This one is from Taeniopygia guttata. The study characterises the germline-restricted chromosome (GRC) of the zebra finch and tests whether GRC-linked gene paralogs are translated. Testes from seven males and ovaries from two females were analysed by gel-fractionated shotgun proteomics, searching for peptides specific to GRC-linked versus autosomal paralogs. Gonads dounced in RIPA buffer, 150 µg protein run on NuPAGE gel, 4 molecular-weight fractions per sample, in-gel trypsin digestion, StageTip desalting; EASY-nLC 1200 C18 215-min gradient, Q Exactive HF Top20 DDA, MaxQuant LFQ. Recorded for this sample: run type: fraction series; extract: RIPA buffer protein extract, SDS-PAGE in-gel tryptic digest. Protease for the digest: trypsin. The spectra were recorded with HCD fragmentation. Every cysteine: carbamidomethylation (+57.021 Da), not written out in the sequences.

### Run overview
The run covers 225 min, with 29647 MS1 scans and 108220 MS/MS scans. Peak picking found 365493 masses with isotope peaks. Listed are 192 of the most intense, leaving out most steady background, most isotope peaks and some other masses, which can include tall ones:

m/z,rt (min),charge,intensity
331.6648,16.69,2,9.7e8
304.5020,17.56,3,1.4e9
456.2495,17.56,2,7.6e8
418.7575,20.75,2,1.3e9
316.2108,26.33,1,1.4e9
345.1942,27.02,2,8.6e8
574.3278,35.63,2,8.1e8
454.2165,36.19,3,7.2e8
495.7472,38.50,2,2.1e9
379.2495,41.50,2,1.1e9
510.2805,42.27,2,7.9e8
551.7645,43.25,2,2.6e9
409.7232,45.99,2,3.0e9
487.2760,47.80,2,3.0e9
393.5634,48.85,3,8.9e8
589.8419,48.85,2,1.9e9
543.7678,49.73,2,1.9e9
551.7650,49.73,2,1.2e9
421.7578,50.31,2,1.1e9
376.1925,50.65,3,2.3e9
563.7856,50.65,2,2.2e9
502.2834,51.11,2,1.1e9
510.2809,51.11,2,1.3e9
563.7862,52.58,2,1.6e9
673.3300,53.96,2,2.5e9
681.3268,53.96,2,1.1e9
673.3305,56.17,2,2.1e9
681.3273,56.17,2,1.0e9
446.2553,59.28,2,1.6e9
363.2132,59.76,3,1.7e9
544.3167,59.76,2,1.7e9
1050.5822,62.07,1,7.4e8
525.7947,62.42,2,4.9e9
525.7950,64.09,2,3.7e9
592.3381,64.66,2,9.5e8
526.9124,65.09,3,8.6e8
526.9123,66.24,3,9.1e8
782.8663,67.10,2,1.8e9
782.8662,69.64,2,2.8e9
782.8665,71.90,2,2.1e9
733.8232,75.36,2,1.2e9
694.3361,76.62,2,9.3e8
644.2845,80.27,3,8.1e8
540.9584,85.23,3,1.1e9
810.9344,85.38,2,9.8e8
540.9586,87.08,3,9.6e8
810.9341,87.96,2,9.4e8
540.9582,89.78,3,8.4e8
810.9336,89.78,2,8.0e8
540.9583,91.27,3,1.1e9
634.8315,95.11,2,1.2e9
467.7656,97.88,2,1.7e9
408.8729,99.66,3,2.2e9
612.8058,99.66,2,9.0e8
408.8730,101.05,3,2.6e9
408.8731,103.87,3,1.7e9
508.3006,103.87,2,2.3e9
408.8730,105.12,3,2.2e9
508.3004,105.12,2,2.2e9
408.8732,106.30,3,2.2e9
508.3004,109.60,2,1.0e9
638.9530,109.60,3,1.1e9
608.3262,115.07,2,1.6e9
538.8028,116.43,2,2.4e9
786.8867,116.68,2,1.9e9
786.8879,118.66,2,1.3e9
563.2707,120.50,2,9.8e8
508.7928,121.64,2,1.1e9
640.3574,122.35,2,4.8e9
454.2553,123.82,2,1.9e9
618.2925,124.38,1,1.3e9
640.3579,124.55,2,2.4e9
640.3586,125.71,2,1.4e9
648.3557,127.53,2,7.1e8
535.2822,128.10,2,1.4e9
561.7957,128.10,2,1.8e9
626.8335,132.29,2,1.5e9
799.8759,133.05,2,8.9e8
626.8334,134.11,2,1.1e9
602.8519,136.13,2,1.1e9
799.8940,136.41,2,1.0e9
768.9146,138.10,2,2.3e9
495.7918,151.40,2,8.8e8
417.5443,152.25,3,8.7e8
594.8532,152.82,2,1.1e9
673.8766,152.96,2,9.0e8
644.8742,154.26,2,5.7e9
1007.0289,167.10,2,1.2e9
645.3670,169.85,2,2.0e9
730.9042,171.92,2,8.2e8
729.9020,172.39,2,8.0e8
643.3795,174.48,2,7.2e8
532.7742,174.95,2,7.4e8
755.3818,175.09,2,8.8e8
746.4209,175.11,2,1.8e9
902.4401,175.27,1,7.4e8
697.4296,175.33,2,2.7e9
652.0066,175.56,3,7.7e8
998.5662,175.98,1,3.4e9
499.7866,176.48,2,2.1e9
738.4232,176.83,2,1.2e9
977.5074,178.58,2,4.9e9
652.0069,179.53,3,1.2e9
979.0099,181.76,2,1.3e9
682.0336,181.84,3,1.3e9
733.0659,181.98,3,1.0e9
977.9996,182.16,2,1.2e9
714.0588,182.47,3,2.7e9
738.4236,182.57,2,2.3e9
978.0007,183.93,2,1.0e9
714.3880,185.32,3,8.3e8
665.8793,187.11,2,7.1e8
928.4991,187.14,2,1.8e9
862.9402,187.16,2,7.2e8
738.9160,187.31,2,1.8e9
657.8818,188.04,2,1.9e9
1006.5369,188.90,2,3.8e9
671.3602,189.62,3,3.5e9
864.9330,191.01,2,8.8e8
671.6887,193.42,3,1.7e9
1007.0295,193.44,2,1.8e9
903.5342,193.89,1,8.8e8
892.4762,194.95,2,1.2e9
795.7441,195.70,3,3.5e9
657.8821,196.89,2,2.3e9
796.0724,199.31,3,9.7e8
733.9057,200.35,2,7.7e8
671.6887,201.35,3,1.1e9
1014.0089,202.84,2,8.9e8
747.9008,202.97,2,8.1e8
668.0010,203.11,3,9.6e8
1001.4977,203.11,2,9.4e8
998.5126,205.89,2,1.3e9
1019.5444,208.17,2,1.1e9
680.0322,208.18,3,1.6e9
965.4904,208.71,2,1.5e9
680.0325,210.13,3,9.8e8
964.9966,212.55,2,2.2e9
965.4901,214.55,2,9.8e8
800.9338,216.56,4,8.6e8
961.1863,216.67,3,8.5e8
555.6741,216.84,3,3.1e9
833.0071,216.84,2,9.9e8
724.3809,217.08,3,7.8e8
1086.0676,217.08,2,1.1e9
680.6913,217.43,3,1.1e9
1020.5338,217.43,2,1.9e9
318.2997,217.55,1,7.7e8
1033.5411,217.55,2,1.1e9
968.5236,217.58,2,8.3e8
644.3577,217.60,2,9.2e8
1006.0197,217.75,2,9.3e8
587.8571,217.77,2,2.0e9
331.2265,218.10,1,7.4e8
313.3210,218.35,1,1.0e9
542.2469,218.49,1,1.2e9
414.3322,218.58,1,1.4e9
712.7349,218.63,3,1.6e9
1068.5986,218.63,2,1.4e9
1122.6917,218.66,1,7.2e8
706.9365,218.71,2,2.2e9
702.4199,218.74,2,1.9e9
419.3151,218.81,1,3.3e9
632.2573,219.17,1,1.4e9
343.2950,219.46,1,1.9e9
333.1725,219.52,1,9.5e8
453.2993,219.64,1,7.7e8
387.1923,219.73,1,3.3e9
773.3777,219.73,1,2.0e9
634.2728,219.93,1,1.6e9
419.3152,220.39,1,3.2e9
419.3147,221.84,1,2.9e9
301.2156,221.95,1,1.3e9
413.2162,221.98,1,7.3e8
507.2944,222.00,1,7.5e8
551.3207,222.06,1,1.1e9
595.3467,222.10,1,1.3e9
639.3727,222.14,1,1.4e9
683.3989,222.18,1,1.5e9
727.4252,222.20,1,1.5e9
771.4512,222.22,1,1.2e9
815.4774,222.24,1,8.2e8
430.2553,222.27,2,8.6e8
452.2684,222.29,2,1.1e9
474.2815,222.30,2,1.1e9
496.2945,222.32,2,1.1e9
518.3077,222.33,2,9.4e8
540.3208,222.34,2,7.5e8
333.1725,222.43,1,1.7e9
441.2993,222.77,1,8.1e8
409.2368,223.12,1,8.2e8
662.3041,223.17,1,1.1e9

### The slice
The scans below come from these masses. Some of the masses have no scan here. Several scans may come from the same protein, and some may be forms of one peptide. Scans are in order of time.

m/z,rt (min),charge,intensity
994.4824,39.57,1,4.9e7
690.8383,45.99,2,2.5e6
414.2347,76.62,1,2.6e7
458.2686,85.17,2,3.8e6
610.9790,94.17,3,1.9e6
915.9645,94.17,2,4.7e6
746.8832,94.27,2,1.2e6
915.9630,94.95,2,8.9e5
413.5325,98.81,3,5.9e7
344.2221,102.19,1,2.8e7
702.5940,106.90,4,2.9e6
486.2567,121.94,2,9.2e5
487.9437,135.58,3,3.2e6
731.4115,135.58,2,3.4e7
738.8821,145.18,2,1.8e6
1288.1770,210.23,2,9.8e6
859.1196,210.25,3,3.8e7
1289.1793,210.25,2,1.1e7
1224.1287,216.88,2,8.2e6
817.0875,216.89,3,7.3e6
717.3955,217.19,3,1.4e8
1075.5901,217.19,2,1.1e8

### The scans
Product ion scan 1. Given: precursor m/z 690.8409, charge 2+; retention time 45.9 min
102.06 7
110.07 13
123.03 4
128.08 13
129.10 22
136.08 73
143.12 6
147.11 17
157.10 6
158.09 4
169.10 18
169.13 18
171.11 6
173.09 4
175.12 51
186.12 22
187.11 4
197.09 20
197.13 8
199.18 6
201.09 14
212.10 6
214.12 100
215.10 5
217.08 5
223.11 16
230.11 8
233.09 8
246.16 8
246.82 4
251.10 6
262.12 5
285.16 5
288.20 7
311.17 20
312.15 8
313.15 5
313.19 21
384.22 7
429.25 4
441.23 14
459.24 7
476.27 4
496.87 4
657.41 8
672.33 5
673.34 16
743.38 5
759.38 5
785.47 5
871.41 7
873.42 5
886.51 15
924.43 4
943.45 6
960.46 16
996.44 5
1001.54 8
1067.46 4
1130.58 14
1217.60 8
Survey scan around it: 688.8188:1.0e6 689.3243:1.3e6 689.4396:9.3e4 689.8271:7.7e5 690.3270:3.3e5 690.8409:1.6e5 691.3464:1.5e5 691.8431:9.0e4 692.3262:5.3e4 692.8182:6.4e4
What each peak is:
175.12  y1
288.20  y2
657.41  y5
785.47  y6
886.51  y7
1001.54  y8
1130.58  y9
1217.60  y10
251.10  b2
158.09  y1-NH3
233.09  b2-H2O
223.11  a2
102.06  imm(E)
136.08  imm(Y)
Rank 1: YSEDTQQQIIR [confident]
Protein: Adaptor related protein complex 3 subunit sigma 1 (AP3S1, A0A674GSQ5)

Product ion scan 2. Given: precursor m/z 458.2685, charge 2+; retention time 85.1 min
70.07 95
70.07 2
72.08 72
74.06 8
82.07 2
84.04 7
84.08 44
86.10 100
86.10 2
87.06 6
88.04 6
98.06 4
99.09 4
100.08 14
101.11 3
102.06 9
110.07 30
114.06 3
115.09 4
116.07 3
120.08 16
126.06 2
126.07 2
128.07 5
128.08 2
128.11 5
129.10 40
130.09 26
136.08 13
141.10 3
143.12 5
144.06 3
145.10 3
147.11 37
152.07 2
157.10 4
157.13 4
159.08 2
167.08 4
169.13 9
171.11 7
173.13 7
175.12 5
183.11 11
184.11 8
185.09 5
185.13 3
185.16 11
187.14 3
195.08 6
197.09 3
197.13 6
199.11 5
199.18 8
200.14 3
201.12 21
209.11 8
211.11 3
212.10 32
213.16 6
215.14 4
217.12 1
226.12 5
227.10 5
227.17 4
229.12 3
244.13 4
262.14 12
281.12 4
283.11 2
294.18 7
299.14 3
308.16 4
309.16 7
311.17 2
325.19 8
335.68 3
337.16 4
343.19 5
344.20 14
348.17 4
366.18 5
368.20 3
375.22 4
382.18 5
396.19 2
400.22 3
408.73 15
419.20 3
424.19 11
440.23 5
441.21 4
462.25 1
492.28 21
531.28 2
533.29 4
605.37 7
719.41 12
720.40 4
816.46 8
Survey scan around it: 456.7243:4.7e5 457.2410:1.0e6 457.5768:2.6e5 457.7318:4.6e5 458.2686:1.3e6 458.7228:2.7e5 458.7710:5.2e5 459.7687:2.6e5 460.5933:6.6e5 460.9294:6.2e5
What each peak is:
147.11  y1
294.18  y2
492.28  y4
605.37  y5
719.41  y6
816.46  y7
408.73  y7++
197.13  b2
311.17  b3
129.10  y1-H2O
130.09  y1-NH3
400.22  y7-NH3++
169.13  a2
171.11  int PT-CO
184.11  int PN-CO
199.11  int PT
212.10  int PN
325.19  int PNL
70.07  imm(P)
72.08  imm(V)
74.06  imm(T)
84.08  imm(K-NH3)
86.10  imm(L/I)
87.06  imm(N)
101.11  imm(K)
120.08  imm(F)
Rank 1: VPNLPTFK [confident]
Protein: Adaptor related protein complex 3 subunit sigma 1 (AP3S1, A0A674GSQ5)

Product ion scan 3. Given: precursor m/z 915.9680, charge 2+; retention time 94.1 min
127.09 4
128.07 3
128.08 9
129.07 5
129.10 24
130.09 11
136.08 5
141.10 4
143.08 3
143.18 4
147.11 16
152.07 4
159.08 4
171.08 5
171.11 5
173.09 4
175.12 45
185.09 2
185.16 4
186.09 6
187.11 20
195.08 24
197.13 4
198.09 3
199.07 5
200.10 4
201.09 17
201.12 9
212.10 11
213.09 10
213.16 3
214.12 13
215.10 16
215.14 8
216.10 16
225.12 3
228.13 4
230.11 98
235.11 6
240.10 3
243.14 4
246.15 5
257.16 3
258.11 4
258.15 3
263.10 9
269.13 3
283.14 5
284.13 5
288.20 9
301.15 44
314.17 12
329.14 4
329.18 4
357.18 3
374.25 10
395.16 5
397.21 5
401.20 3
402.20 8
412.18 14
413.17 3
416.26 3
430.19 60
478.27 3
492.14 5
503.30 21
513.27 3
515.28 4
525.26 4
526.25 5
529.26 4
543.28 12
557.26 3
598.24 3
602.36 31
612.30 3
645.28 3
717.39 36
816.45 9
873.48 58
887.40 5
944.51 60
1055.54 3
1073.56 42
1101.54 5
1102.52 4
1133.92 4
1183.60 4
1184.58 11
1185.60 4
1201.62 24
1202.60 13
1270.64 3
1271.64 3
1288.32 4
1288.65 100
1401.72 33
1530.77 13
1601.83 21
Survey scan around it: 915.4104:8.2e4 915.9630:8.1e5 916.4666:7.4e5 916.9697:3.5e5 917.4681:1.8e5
What each peak is:
175.12  y1
288.20  y2
416.26  y3
503.30  y4
602.36  y5
717.39  y6
816.45  y7
873.48  y8
944.51  y9
1073.56  y10
1201.62  y11
1288.65  y12
1401.72  y13
1530.77  y14
1601.83  y15
230.11  b2
301.15  b3
430.19  b4
543.28  b5
887.40  b8
1055.54  y10-H2O
1183.60  y11-H2O
1184.58  y11-NH3
1270.64  y12-H2O
1271.64  y12-NH3
212.10  b2-H2O
213.09  b2-NH3
283.14  b3-H2O
284.13  b3-NH3
412.18  b4-H2O
525.26  b5-H2O
526.25  b5-NH3
612.30  b6-H2O
402.20  a4
515.28  a5
129.07  int AG
173.09  int AE-CO
187.11  int VS
198.09  int SQ-H2O
200.10  int QA
201.09  int AE
201.12  int IS
215.10  int VD
215.14  int EI-CO
216.10  int SQ
225.12  int EI-H2O
228.13  int AGV
240.10  int QE-H2O
243.14  int EI
258.11  int QE
314.17  int AEI
329.14  int QAE
329.18  int ISQ
357.18  int EAGV
401.20  int AEIS
Rank 1: TQAEISQEAGVDVSQLR [confident]
Protein: Cytochrome b-c1 complex subunit Rieske, mitochondrial (B5FYB1)

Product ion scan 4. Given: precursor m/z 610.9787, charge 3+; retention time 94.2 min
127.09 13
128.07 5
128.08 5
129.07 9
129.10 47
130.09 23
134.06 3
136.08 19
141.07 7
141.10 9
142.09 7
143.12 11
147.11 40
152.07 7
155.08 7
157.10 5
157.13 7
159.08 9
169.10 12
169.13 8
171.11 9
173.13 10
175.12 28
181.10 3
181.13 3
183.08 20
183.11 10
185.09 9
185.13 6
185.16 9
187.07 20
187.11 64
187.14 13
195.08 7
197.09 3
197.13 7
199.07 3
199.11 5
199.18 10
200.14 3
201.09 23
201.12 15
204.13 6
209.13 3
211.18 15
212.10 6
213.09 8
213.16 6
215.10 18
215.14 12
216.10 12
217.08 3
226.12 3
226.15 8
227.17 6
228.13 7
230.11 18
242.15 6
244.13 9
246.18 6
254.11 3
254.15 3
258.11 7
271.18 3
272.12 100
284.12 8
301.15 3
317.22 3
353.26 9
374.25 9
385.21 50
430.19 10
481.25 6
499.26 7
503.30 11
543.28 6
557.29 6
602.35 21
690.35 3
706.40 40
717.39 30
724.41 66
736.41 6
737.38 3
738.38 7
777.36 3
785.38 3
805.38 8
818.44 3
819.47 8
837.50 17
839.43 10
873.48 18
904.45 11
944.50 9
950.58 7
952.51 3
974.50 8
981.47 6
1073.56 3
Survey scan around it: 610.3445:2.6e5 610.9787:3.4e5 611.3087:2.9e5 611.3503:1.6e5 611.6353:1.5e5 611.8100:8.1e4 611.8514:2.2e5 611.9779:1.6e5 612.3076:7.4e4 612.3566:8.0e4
Same neutral mass as scan 3, at another charge and at about the same time. The peaks in common include scan 3's b4, b5, y1, y5, y6, y8, y9 and y10.
What each peak is:
175.12  y1
602.35  y5
717.39  y6
873.48  y8
944.50  y9
1073.56  y10
230.11  b2
301.15  b3
430.19  b4
543.28  b5
271.18  y2-NH3
212.10  b2-H2O
213.09  b2-NH3
284.12  b3-NH3
Rank 1: TQAEISQEAGVDVSQLR [probable]
Protein: Cytochrome b-c1 complex subunit Rieske, mitochondrial (B5FYB1)

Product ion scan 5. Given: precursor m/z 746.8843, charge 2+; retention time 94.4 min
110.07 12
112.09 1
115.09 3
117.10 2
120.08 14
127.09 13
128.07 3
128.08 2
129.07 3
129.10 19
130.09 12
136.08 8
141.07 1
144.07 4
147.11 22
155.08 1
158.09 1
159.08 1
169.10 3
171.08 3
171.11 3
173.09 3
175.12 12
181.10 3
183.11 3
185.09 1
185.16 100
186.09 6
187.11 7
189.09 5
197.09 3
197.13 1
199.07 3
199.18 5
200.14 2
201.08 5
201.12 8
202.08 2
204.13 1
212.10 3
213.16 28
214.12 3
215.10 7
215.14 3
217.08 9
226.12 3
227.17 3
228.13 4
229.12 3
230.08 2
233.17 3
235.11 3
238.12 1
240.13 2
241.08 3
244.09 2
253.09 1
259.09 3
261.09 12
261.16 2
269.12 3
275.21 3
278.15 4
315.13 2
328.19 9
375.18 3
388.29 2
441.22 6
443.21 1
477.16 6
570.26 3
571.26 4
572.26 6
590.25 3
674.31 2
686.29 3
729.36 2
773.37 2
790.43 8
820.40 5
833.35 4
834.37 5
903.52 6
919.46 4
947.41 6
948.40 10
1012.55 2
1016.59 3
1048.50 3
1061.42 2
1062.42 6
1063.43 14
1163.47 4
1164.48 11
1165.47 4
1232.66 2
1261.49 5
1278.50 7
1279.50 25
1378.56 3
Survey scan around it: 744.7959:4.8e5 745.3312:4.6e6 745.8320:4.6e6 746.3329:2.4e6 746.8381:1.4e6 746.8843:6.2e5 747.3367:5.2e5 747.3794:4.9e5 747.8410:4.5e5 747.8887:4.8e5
What each peak is:
147.11  y1
275.21  y2
388.29  y3
790.43  y7
903.52  y8
1016.59  y9
1232.66  y11
261.09  b2
477.16  b4
590.25  b5
129.10  y1-H2O
130.09  y1-NH3
197.09  b2-CH4SO
Rank 1: [Acetyl]-AM[Oxidation]TDLLSAEDIKK [probable]
Protein: Parvalbumin (PVALB, H0ZKC2)

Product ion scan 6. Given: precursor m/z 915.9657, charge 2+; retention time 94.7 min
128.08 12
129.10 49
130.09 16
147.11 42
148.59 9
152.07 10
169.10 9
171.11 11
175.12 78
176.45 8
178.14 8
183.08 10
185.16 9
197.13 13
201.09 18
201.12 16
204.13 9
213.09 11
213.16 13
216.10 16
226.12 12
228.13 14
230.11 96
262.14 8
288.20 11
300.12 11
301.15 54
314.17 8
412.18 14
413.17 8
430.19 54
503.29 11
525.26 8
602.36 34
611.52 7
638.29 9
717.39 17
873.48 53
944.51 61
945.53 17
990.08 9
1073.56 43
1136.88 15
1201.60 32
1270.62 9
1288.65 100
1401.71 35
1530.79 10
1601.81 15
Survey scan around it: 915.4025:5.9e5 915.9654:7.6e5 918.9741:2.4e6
The same neutral mass as scan 4, at another charge. Shared peaks include that scan's b3, b4, y1, y5, y6, y8, y9 and y10.
What each peak is:
175.12  y1
288.20  y2
503.29  y4
602.36  y5
717.39  y6
873.48  y8
944.51  y9
1073.56  y10
1288.65  y12
1530.79  y14
1601.81  y15
230.11  b2
301.15  b3
430.19  b4
213.09  b2-NH3
412.18  b4-H2O
413.17  b4-NH3
525.26  b5-H2O
183.08  int AE-H2O
201.09  int AE
201.12  int IS
216.10  int SQ
228.13  int AGV
314.17  int AEI
Rank 1: TQAEISQEAGVDVSQLR [confident]
Protein: Cytochrome b-c1 complex subunit Rieske, mitochondrial (B5FYB1)

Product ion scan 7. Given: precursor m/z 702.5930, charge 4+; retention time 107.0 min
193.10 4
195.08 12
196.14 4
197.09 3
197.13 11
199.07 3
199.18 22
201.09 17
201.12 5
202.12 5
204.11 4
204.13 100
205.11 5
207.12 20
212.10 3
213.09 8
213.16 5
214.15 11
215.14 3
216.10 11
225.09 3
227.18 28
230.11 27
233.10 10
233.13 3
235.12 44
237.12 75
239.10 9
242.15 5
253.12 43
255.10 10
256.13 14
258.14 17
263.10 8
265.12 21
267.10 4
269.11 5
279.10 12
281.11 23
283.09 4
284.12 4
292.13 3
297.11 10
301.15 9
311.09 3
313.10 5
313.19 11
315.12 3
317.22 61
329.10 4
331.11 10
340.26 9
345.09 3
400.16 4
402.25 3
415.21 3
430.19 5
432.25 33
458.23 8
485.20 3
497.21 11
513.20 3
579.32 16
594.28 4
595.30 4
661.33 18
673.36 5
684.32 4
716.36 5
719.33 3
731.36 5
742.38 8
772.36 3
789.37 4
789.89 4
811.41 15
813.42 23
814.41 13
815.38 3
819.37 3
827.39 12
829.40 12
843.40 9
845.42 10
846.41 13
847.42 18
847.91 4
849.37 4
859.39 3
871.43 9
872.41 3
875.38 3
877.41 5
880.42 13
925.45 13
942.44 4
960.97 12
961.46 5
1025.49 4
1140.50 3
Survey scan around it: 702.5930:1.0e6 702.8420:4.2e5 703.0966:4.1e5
Relative to scan 3, the neutral mass is about 976.42 Da heavier. Shared peaks include that scan's b2, b3 and b4.
What each peak is:
202.12  y3++
880.42  y7
789.89  y13++
847.42  y14++
925.45  y16++
960.97  y17++
1025.49  y18++
230.11  b2
301.15  b3
430.19  b4
731.36  y12-H2O++
212.10  b2-H2O
213.09  b2-NH3
284.12  b3-NH3
Rank 1: TQAEISQEAGVDVSQLRDPQHDLDR [probable]
Protein: Cytochrome b-c1 complex subunit Rieske, mitochondrial (B5FYB1)

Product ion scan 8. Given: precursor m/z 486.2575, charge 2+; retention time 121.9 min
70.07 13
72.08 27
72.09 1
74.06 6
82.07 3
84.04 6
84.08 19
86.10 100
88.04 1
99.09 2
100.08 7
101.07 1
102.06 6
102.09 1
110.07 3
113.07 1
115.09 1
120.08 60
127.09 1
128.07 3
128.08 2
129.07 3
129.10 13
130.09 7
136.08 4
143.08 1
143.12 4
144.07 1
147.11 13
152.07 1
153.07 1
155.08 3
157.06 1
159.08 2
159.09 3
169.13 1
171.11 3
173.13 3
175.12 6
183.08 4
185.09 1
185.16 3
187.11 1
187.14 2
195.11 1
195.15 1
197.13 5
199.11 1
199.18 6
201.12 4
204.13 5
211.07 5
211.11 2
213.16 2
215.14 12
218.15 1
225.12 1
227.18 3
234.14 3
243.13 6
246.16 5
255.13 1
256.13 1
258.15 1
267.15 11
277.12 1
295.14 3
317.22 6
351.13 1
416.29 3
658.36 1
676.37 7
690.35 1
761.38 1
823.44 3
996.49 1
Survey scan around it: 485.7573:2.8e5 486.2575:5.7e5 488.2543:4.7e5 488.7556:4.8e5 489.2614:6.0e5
What each peak is:
147.11  y1
317.22  y3
416.29  y4
676.37  y6
823.44  y7
295.14  b2
129.10  y1-H2O
130.09  y1-NH3
658.36  y6-H2O
267.15  a2
143.12  int GL-CO
171.11  int GL
277.12  int FE
72.08  imm(V)
84.04  imm(E-H2O)
84.08  imm(K-NH3)
86.10  imm(L/I)
102.06  imm(E)
120.08  imm(F)
Rank 1: FFEMVGLK with an M+1 precursor [likely]
Protein: Parvalbumin (PVALB, H0ZKC2), if the peptide is right

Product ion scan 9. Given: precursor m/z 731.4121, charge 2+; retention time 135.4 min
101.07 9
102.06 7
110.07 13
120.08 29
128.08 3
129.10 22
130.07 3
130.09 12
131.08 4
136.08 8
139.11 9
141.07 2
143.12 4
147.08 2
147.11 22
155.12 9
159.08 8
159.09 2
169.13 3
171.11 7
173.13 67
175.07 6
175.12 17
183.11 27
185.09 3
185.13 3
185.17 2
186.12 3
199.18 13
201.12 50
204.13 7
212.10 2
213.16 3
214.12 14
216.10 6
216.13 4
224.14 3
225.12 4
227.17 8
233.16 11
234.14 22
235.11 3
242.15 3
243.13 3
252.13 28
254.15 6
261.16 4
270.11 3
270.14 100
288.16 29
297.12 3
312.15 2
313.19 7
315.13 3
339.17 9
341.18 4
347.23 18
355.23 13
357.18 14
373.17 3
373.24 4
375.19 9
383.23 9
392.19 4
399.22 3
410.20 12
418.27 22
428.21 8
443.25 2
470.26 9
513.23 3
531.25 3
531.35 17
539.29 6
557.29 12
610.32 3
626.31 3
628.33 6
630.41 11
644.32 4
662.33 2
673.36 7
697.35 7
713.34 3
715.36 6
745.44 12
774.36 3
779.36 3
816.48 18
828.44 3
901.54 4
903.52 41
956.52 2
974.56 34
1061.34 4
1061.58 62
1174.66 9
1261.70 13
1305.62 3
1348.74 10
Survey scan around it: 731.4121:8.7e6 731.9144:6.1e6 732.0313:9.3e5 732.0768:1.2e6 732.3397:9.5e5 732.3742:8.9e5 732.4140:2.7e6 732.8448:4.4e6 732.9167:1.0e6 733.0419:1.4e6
What each peak is:
147.11  y1
234.14  y2
347.23  y3
418.27  y4
531.35  y5
630.41  y6
745.44  y7
816.48  y8
903.52  y9
974.56  y10
1061.58  y11
1174.66  y12
1261.70  y13
1348.74  y14
201.12  b2
288.16  b3
129.10  y1-H2O
130.09  y1-NH3
216.13  y2-H2O
443.25  y9-H2O++
956.52  y10-H2O
183.11  b2-H2O
270.14  b3-H2O
383.23  b4-H2O
470.26  b5-H2O
628.33  b7-H2O
173.13  a2
131.08  int SA-CO
141.07  int SA-H2O
147.08  int SS-CO
159.08  int SA
175.07  int SS
185.13  int LA
185.17  int VL-CO
213.16  int VL
373.17  int SADV
375.19  int SSLS
Rank 1: ISSLSASADVLALSK [confident]
Protein: Cytochrome b-c1 complex subunit Rieske, mitochondrial (B5FYB1)

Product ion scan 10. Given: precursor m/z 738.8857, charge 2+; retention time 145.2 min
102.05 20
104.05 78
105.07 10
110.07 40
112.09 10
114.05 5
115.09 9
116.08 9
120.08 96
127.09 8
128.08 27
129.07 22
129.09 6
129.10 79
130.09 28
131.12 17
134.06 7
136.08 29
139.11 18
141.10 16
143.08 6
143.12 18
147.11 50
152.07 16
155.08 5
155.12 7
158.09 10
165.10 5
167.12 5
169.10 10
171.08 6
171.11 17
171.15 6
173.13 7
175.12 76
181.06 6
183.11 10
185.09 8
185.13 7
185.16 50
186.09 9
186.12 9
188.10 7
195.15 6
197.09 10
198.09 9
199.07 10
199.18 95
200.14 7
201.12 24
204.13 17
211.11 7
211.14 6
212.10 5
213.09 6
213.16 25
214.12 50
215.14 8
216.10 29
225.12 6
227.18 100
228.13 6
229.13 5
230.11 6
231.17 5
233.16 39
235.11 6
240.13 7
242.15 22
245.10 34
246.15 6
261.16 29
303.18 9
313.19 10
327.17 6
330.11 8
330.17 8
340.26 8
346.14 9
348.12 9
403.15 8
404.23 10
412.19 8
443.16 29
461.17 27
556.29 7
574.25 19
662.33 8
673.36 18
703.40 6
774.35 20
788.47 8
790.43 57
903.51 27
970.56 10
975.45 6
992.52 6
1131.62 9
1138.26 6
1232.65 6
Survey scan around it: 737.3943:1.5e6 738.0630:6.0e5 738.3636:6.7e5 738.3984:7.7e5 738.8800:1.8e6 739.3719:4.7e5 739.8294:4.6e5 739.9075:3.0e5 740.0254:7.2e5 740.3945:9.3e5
Relative to scan 5, the neutral mass is about 16.00 Da lighter. The peaks in common include that scan's y1, y7, y8 and y11. Shifted by that mass: scan 5's b2 to 245.10, b4 to 461.17, b5 to 574.25.
What each peak is:
147.11  y1
703.40  y6
790.43  y7
903.51  y8
1131.62  y10
1232.65  y11
114.05  b1
245.10  b2
346.14  b3
461.17  b4
574.25  b5
129.10  y1-H2O
130.09  y1-NH3
673.36  y12-H2O++
443.16  b4-H2O
330.11  int MTD-H2O
348.12  int MTD
403.15  int SAED
102.05  imm(E)
104.05  imm(M)
Rank 1: [Acetyl]-AMTDLLSAEDIKK [confident]
Protein: Parvalbumin (PVALB, H0ZKC2)

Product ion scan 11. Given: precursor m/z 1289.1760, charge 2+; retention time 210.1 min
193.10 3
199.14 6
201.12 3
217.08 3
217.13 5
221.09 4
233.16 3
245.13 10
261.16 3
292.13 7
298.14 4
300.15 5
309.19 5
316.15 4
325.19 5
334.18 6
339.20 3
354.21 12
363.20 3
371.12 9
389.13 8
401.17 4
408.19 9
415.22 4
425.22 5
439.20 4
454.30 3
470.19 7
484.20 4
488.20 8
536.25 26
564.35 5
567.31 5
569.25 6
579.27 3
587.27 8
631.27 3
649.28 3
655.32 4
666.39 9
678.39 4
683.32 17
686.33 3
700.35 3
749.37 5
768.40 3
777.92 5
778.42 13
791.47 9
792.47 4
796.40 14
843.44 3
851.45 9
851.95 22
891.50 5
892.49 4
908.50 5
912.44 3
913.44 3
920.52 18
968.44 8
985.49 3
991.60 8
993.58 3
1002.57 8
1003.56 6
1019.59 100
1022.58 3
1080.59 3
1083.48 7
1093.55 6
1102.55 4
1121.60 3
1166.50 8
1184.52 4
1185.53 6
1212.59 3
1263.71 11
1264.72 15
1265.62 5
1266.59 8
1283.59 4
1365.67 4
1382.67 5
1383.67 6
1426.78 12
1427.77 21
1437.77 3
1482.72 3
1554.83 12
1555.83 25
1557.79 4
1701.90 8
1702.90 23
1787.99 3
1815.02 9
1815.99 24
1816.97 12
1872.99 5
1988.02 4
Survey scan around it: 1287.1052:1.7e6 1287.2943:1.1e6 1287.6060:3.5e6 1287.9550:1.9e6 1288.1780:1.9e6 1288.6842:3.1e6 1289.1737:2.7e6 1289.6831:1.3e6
What each peak is:
354.21  b4
564.35  b6
678.39  b7
791.47  b8
920.52  b9
1019.59  b10
1263.71  b12
1426.78  b13
1555.83  b14
778.42  b14++
1702.90  b15
851.95  b15++
1815.99  b16
908.50  b16++
1872.99  b17
1988.02  b18
1102.55  b20++
686.33  y7-H2O
1002.57  b10-NH3
843.44  b15-NH3++
985.49  b18-H2O++
1093.55  b20-H2O++
991.60  a10
1787.99  a16
199.14  int VV
201.12  int TV
217.08  int DT
217.13  int PF-CO
233.16  int FI-CO
245.13  int PF
261.16  int FI
298.14  int DTV-H2O
316.15  int DTV
325.19  int PLN
389.13  int GDDT
401.17  int IGDD
408.19  int PFY
415.22  int DTVV
567.31  int PLNLE
666.39  int PLNLEV
1264.72  b12 iso1
1427.77  b13 iso1
Rank 1: KGPAPLNLEVPFYQ[Deamidated]FIGDDTVVVG with an M+1 precursor [likely] or KGPAPLNLEVPFYQFIGDDTVVVG with an M+2 precursor [unlikely]
Protein: Cytochrome b-c1 complex subunit Rieske, mitochondrial (B5FYB1)

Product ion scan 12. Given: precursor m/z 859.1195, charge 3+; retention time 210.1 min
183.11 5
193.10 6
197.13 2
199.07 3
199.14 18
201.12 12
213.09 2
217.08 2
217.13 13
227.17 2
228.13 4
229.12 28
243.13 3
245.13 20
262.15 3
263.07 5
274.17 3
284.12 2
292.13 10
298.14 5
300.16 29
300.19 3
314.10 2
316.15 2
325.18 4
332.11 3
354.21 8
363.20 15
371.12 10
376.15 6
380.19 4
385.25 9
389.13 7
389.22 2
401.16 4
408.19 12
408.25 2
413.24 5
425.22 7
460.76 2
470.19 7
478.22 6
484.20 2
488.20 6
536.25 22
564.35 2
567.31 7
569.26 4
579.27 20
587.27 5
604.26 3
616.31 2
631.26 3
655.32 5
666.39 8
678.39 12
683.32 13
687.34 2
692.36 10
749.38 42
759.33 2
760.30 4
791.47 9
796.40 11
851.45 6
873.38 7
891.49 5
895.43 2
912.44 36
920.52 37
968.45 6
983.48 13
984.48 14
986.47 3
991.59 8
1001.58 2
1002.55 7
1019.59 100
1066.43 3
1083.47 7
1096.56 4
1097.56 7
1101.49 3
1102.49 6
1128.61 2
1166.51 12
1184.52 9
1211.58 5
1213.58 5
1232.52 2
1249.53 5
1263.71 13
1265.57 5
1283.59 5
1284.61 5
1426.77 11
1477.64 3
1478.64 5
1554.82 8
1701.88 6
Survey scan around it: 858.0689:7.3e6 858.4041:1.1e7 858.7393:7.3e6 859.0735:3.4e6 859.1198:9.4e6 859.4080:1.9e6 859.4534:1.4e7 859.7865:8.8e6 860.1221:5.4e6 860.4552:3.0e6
What each peak is:
274.17  y3
354.21  b4
564.35  b6
678.39  b7
791.47  b8
920.52  b9
460.76  b9++
1019.59  b10
1263.71  b12
1426.77  b13
1554.82  b14
1701.88  b15
851.45  b15++
217.13  b5-H2O++
1001.58  b10-H2O
1002.55  b10-NH3
991.59  a10
298.14  int DTV-H2O
300.19  int TVV
314.10  int DDT-H2O
316.15  int DTV
325.18  int PLN
332.11  int DDT
389.13  int GDDT
389.22  int QFI
401.16  int IGDD
408.19  int PFY
536.25  int PFYQ
567.31  int PLNLE
683.32  int PFYQF
796.40  int PFYQFI
Rank 1: KGPAPLNLEVPFYQFIGDDTVVVG [probable]
Protein: Cytochrome b-c1 complex subunit Rieske, mitochondrial (B5FYB1)

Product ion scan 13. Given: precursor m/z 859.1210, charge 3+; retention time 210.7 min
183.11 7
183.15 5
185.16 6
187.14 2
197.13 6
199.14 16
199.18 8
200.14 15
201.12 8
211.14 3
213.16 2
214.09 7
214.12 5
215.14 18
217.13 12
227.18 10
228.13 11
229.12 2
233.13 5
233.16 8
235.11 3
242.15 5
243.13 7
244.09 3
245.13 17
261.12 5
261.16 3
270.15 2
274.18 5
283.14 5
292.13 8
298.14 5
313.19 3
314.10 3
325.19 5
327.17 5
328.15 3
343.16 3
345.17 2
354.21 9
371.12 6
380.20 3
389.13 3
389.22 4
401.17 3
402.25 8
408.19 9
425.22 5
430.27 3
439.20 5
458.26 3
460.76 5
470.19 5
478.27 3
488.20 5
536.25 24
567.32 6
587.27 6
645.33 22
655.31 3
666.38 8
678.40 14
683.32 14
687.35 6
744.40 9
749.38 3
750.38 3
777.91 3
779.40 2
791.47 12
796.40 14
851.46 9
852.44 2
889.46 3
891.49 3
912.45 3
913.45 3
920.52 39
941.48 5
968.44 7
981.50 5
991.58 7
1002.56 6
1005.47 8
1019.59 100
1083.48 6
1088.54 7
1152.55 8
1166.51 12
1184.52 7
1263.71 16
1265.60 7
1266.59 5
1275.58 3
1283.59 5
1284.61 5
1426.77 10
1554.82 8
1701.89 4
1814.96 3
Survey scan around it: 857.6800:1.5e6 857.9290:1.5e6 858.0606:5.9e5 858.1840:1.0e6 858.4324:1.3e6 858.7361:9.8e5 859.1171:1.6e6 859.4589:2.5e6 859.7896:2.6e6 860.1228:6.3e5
Same precursor as scan 12. Recurring here: that scan's b9++, b10, b12, b13, b14, b15, b15++ and y3.
What each peak is:
274.18  y3
354.21  b4
678.40  b7
791.47  b8
920.52  b9
460.76  b9++
1019.59  b10
1263.71  b12
1426.77  b13
1554.82  b14
777.91  b14++
1701.89  b15
851.46  b15++
1814.96  b16
217.13  b5-H2O++
1002.56  b10-NH3
325.19  int PLN
389.13  int GDDT
389.22  int QFI
401.17  int IGDD
408.19  int PFY
439.20  int FYQ
536.25  int PFYQ
567.32  int PLNLE
666.38  int PLNLEV
683.32  int PFYQF
796.40  int PFYQFI
Rank 1: KGPAPLNLEVPFYQFIGDDTVVVG [probable]
Protein: Cytochrome b-c1 complex subunit Rieske, mitochondrial (B5FYB1)

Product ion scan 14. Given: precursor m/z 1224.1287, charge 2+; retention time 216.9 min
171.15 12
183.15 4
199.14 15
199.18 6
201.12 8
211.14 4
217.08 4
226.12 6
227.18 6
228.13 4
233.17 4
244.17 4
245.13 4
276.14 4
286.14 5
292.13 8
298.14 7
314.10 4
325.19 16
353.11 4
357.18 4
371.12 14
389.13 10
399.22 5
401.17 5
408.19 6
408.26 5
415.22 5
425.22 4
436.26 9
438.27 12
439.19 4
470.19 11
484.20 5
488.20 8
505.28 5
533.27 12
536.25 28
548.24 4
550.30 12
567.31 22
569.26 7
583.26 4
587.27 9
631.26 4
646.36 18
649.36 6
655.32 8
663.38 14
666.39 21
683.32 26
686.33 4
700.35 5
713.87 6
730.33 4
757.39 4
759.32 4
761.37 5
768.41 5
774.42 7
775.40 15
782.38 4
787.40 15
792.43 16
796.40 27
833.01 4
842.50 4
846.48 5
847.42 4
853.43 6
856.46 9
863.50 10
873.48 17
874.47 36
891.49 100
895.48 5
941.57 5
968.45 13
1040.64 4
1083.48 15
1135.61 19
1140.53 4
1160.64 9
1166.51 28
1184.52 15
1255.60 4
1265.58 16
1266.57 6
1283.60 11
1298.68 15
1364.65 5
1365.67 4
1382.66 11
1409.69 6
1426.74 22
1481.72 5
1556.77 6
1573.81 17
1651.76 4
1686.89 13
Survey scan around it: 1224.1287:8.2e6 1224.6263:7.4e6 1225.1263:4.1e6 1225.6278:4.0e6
Relative to scan 12, this peptide measures about 128.09 Da lighter. Moved by the same mass: that scan's b4 to 226.12 (b3 here), b7 to 550.30 (b6 here), b8 to 663.38 (b7 here), b9 to 792.43 (b8 here), b10 to 891.49 (b9 here).
What each peak is:
761.37  y8
1556.77  y14
226.12  b3
550.30  b6
663.38  b7
792.43  b8
891.49  b9
1135.61  b11
1298.68  b12
1426.74  b13
1573.81  b14
1686.89  b15
686.33  y7-H2O
533.27  b6-NH3
646.36  b7-NH3
774.42  b8-H2O
775.40  b8-NH3
873.48  b9-H2O
863.50  a9
286.14  int IGD
325.19  int PLN
357.18  int NLE
389.13  int GDDT
401.17  int IGDD
408.19  int PFY
415.22  int DTVV
438.27  int PLNL
536.25  int PFYQ
567.31  int PLNLE
666.39  int PLNLEV
683.32  int PFYQF
796.40  int PFYQFI
Rank 1: GPAPLNLEVPFYQFIGDDTVVVG [confident]
Protein: Cytochrome b-c1 complex subunit Rieske, mitochondrial (B5FYB1)

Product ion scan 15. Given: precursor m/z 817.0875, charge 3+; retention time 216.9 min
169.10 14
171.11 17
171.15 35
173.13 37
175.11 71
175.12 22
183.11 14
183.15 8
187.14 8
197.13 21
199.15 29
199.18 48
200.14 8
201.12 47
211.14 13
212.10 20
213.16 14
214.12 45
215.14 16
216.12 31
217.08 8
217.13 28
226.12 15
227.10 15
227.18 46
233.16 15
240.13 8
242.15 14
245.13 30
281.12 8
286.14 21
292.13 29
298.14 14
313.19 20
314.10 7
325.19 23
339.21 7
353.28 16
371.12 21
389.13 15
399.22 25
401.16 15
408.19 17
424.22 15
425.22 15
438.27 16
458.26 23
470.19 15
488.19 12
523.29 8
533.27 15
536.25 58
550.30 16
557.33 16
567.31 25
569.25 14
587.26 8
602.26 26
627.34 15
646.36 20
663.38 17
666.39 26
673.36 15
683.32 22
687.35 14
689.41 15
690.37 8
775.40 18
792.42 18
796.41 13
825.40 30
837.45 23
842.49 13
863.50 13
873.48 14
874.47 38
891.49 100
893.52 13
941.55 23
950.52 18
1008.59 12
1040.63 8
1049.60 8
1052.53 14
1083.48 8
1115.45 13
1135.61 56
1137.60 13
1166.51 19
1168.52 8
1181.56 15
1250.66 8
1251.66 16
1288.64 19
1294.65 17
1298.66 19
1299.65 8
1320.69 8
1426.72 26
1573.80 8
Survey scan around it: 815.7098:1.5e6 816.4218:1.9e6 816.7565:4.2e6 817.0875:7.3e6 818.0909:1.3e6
What each peak is:
175.11  y2
226.12  b3
550.30  b6
663.38  b7
792.42  b8
891.49  b9
1135.61  b11
1298.66  b12
1426.72  b13
1573.80  b14
1294.65  y12-H2O
533.27  b6-NH3
646.36  b7-NH3
775.40  b8-NH3
873.48  b9-H2O
874.47  b9-NH3
863.50  a9
286.14  int IGD
325.19  int PLN
389.13  int GDDT
401.16  int IGDD
408.19  int PFY
536.25  int PFYQ
683.32  int PFYQF
Rank 1: GPAPLNLEVPFYQFIGDDTVVVG with an M+2 precursor [probable]
Protein: Cytochrome b-c1 complex subunit Rieske, mitochondrial (B5FYB1)

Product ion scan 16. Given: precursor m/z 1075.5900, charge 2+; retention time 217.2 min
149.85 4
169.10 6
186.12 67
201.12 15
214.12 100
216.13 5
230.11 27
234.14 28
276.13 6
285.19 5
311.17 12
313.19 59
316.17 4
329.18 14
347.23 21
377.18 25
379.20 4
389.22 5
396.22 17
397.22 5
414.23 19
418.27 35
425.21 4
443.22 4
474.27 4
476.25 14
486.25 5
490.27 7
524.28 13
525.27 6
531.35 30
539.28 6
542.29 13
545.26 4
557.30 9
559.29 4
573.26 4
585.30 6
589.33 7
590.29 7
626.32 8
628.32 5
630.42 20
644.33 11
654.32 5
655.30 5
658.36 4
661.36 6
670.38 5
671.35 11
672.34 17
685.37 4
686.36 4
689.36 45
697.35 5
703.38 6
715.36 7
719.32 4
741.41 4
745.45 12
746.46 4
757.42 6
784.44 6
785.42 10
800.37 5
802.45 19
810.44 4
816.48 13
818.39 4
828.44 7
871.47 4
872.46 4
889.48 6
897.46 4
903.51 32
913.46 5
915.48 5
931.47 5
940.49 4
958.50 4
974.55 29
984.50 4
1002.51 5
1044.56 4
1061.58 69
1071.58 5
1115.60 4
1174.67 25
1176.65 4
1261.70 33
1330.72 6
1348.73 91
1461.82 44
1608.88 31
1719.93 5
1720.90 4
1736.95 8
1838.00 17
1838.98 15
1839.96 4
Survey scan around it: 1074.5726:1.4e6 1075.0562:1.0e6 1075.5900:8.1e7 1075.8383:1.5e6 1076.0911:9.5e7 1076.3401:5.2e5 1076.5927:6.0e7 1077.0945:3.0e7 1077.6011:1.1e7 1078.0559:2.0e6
Against scan 9, the neutral mass is about 688.36 Da heavier. Shared peaks include that scan's y7, y8, y9, y10, y11, y12, y13 and y14. Shifted by that mass: scan 9's b2 to 889.48 (b8 here).
What each peak is:
234.14  y2
347.23  y3
418.27  y4
531.35  y5
630.42  y6
745.45  y7
816.48  y8
903.51  y9
974.55  y10
1061.58  y11
1174.67  y12
1261.70  y13
1348.73  y14
1461.82  y15
1608.88  y16
1736.95  y17
1838.00  y18
214.12  b2
313.19  b3
414.23  b4
542.29  b5
689.36  b6
802.45  b7
889.48  b8
216.13  y2-H2O
1044.56  y11-NH3
1330.72  y14-H2O
1719.93  y17-NH3
396.22  b4-H2O
524.28  b5-H2O
671.35  b6-H2O
672.34  b6-NH3
784.44  b7-H2O
785.42  b7-NH3
871.47  b8-H2O
958.50  b9-H2O
1071.58  b10-H2O
186.12  a2
285.19  a3
661.36  a6
201.12  int VT
230.11  int TQ
276.13  int QF
311.17  int VTQ-H2O
329.18  int VTQ
377.18  int TQF
389.22  int QFI
476.25  int VTQF
490.27  int TQFI
Rank 1: NVVTQFISSLSASADVLALSK [confident]
Protein: Cytochrome b-c1 complex subunit Rieske, mitochondrial (B5FYB1)

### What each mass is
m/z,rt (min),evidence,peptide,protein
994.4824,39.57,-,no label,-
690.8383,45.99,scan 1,YSEDTQQQIIR,AP3S1
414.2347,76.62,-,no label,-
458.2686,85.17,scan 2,VPNLPTFK,AP3S1
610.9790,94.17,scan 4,TQAEISQEAGVDVSQLR,"Cytochrome b-c1 complex subunit Rieske, mitochondrial (B5FYB1)"
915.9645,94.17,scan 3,TQAEISQEAGVDVSQLR,"Cytochrome b-c1 complex subunit Rieske, mitochondrial (B5FYB1)"
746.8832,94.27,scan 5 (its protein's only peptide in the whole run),[Acetyl]-AM[Oxidation]TDLLSAEDIKK,PVALB (rests on one peptide)
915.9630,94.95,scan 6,TQAEISQEAGVDVSQLR,"Cytochrome b-c1 complex subunit Rieske, mitochondrial (B5FYB1)"
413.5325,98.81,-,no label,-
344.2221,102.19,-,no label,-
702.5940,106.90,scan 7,TQAEISQEAGVDVSQLRDPQHDLDR,"Cytochrome b-c1 complex subunit Rieske, mitochondrial (B5FYB1)"
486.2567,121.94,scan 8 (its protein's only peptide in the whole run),FFEMVGLK with an M+1 precursor (uncertain),"PVALB, if the peptide is right (rests on one peptide)"
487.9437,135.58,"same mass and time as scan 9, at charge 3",ISSLSASADVLALSK,"Cytochrome b-c1 complex subunit Rieske, mitochondrial (B5FYB1)"
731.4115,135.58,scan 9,ISSLSASADVLALSK,"Cytochrome b-c1 complex subunit Rieske, mitochondrial (B5FYB1)"
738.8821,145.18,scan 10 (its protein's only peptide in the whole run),[Acetyl]-AMTDLLSAEDIKK,PVALB (rests on one peptide)
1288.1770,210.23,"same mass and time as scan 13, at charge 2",KGPAPLNLEVPFYQFIGDDTVVVG,"Cytochrome b-c1 complex subunit Rieske, mitochondrial (B5FYB1)"
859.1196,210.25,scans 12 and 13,KGPAPLNLEVPFYQFIGDDTVVVG,"Cytochrome b-c1 complex subunit Rieske, mitochondrial (B5FYB1)"
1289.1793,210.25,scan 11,KGPAPLNLEVPFYQ[Deamidated]FIGDDTVVVG with an M+1 precursor (uncertain),"Cytochrome b-c1 complex subunit Rieske, mitochondrial (B5FYB1)"
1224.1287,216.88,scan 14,GPAPLNLEVPFYQFIGDDTVVVG,"Cytochrome b-c1 complex subunit Rieske, mitochondrial (B5FYB1)"
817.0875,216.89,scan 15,GPAPLNLEVPFYQFIGDDTVVVG with an M+2 precursor,"Cytochrome b-c1 complex subunit Rieske, mitochondrial (B5FYB1)"
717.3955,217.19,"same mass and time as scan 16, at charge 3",NVVTQFISSLSASADVLALSK,"Cytochrome b-c1 complex subunit Rieske, mitochondrial (B5FYB1)"
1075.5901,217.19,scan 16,NVVTQFISSLSASADVLALSK,"Cytochrome b-c1 complex subunit Rieske, mitochondrial (B5FYB1)"

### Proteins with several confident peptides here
- Scans 1 and 2: 2 peptides of Adaptor related protein complex 3 subunit sigma 1 (AP3S1, A0A674GSQ5). These scans cover residues 23-33 and 186-193 of its 193 residues.
- Scans 3, 4, 6, 7, 9, 11, 12, 13, 14, 15 and 16: 6 peptides of Cytochrome b-c1 complex subunit Rieske, mitochondrial (B5FYB1). These scans cover residues 130-150, 179-203 and 250-273 of its 273 residues.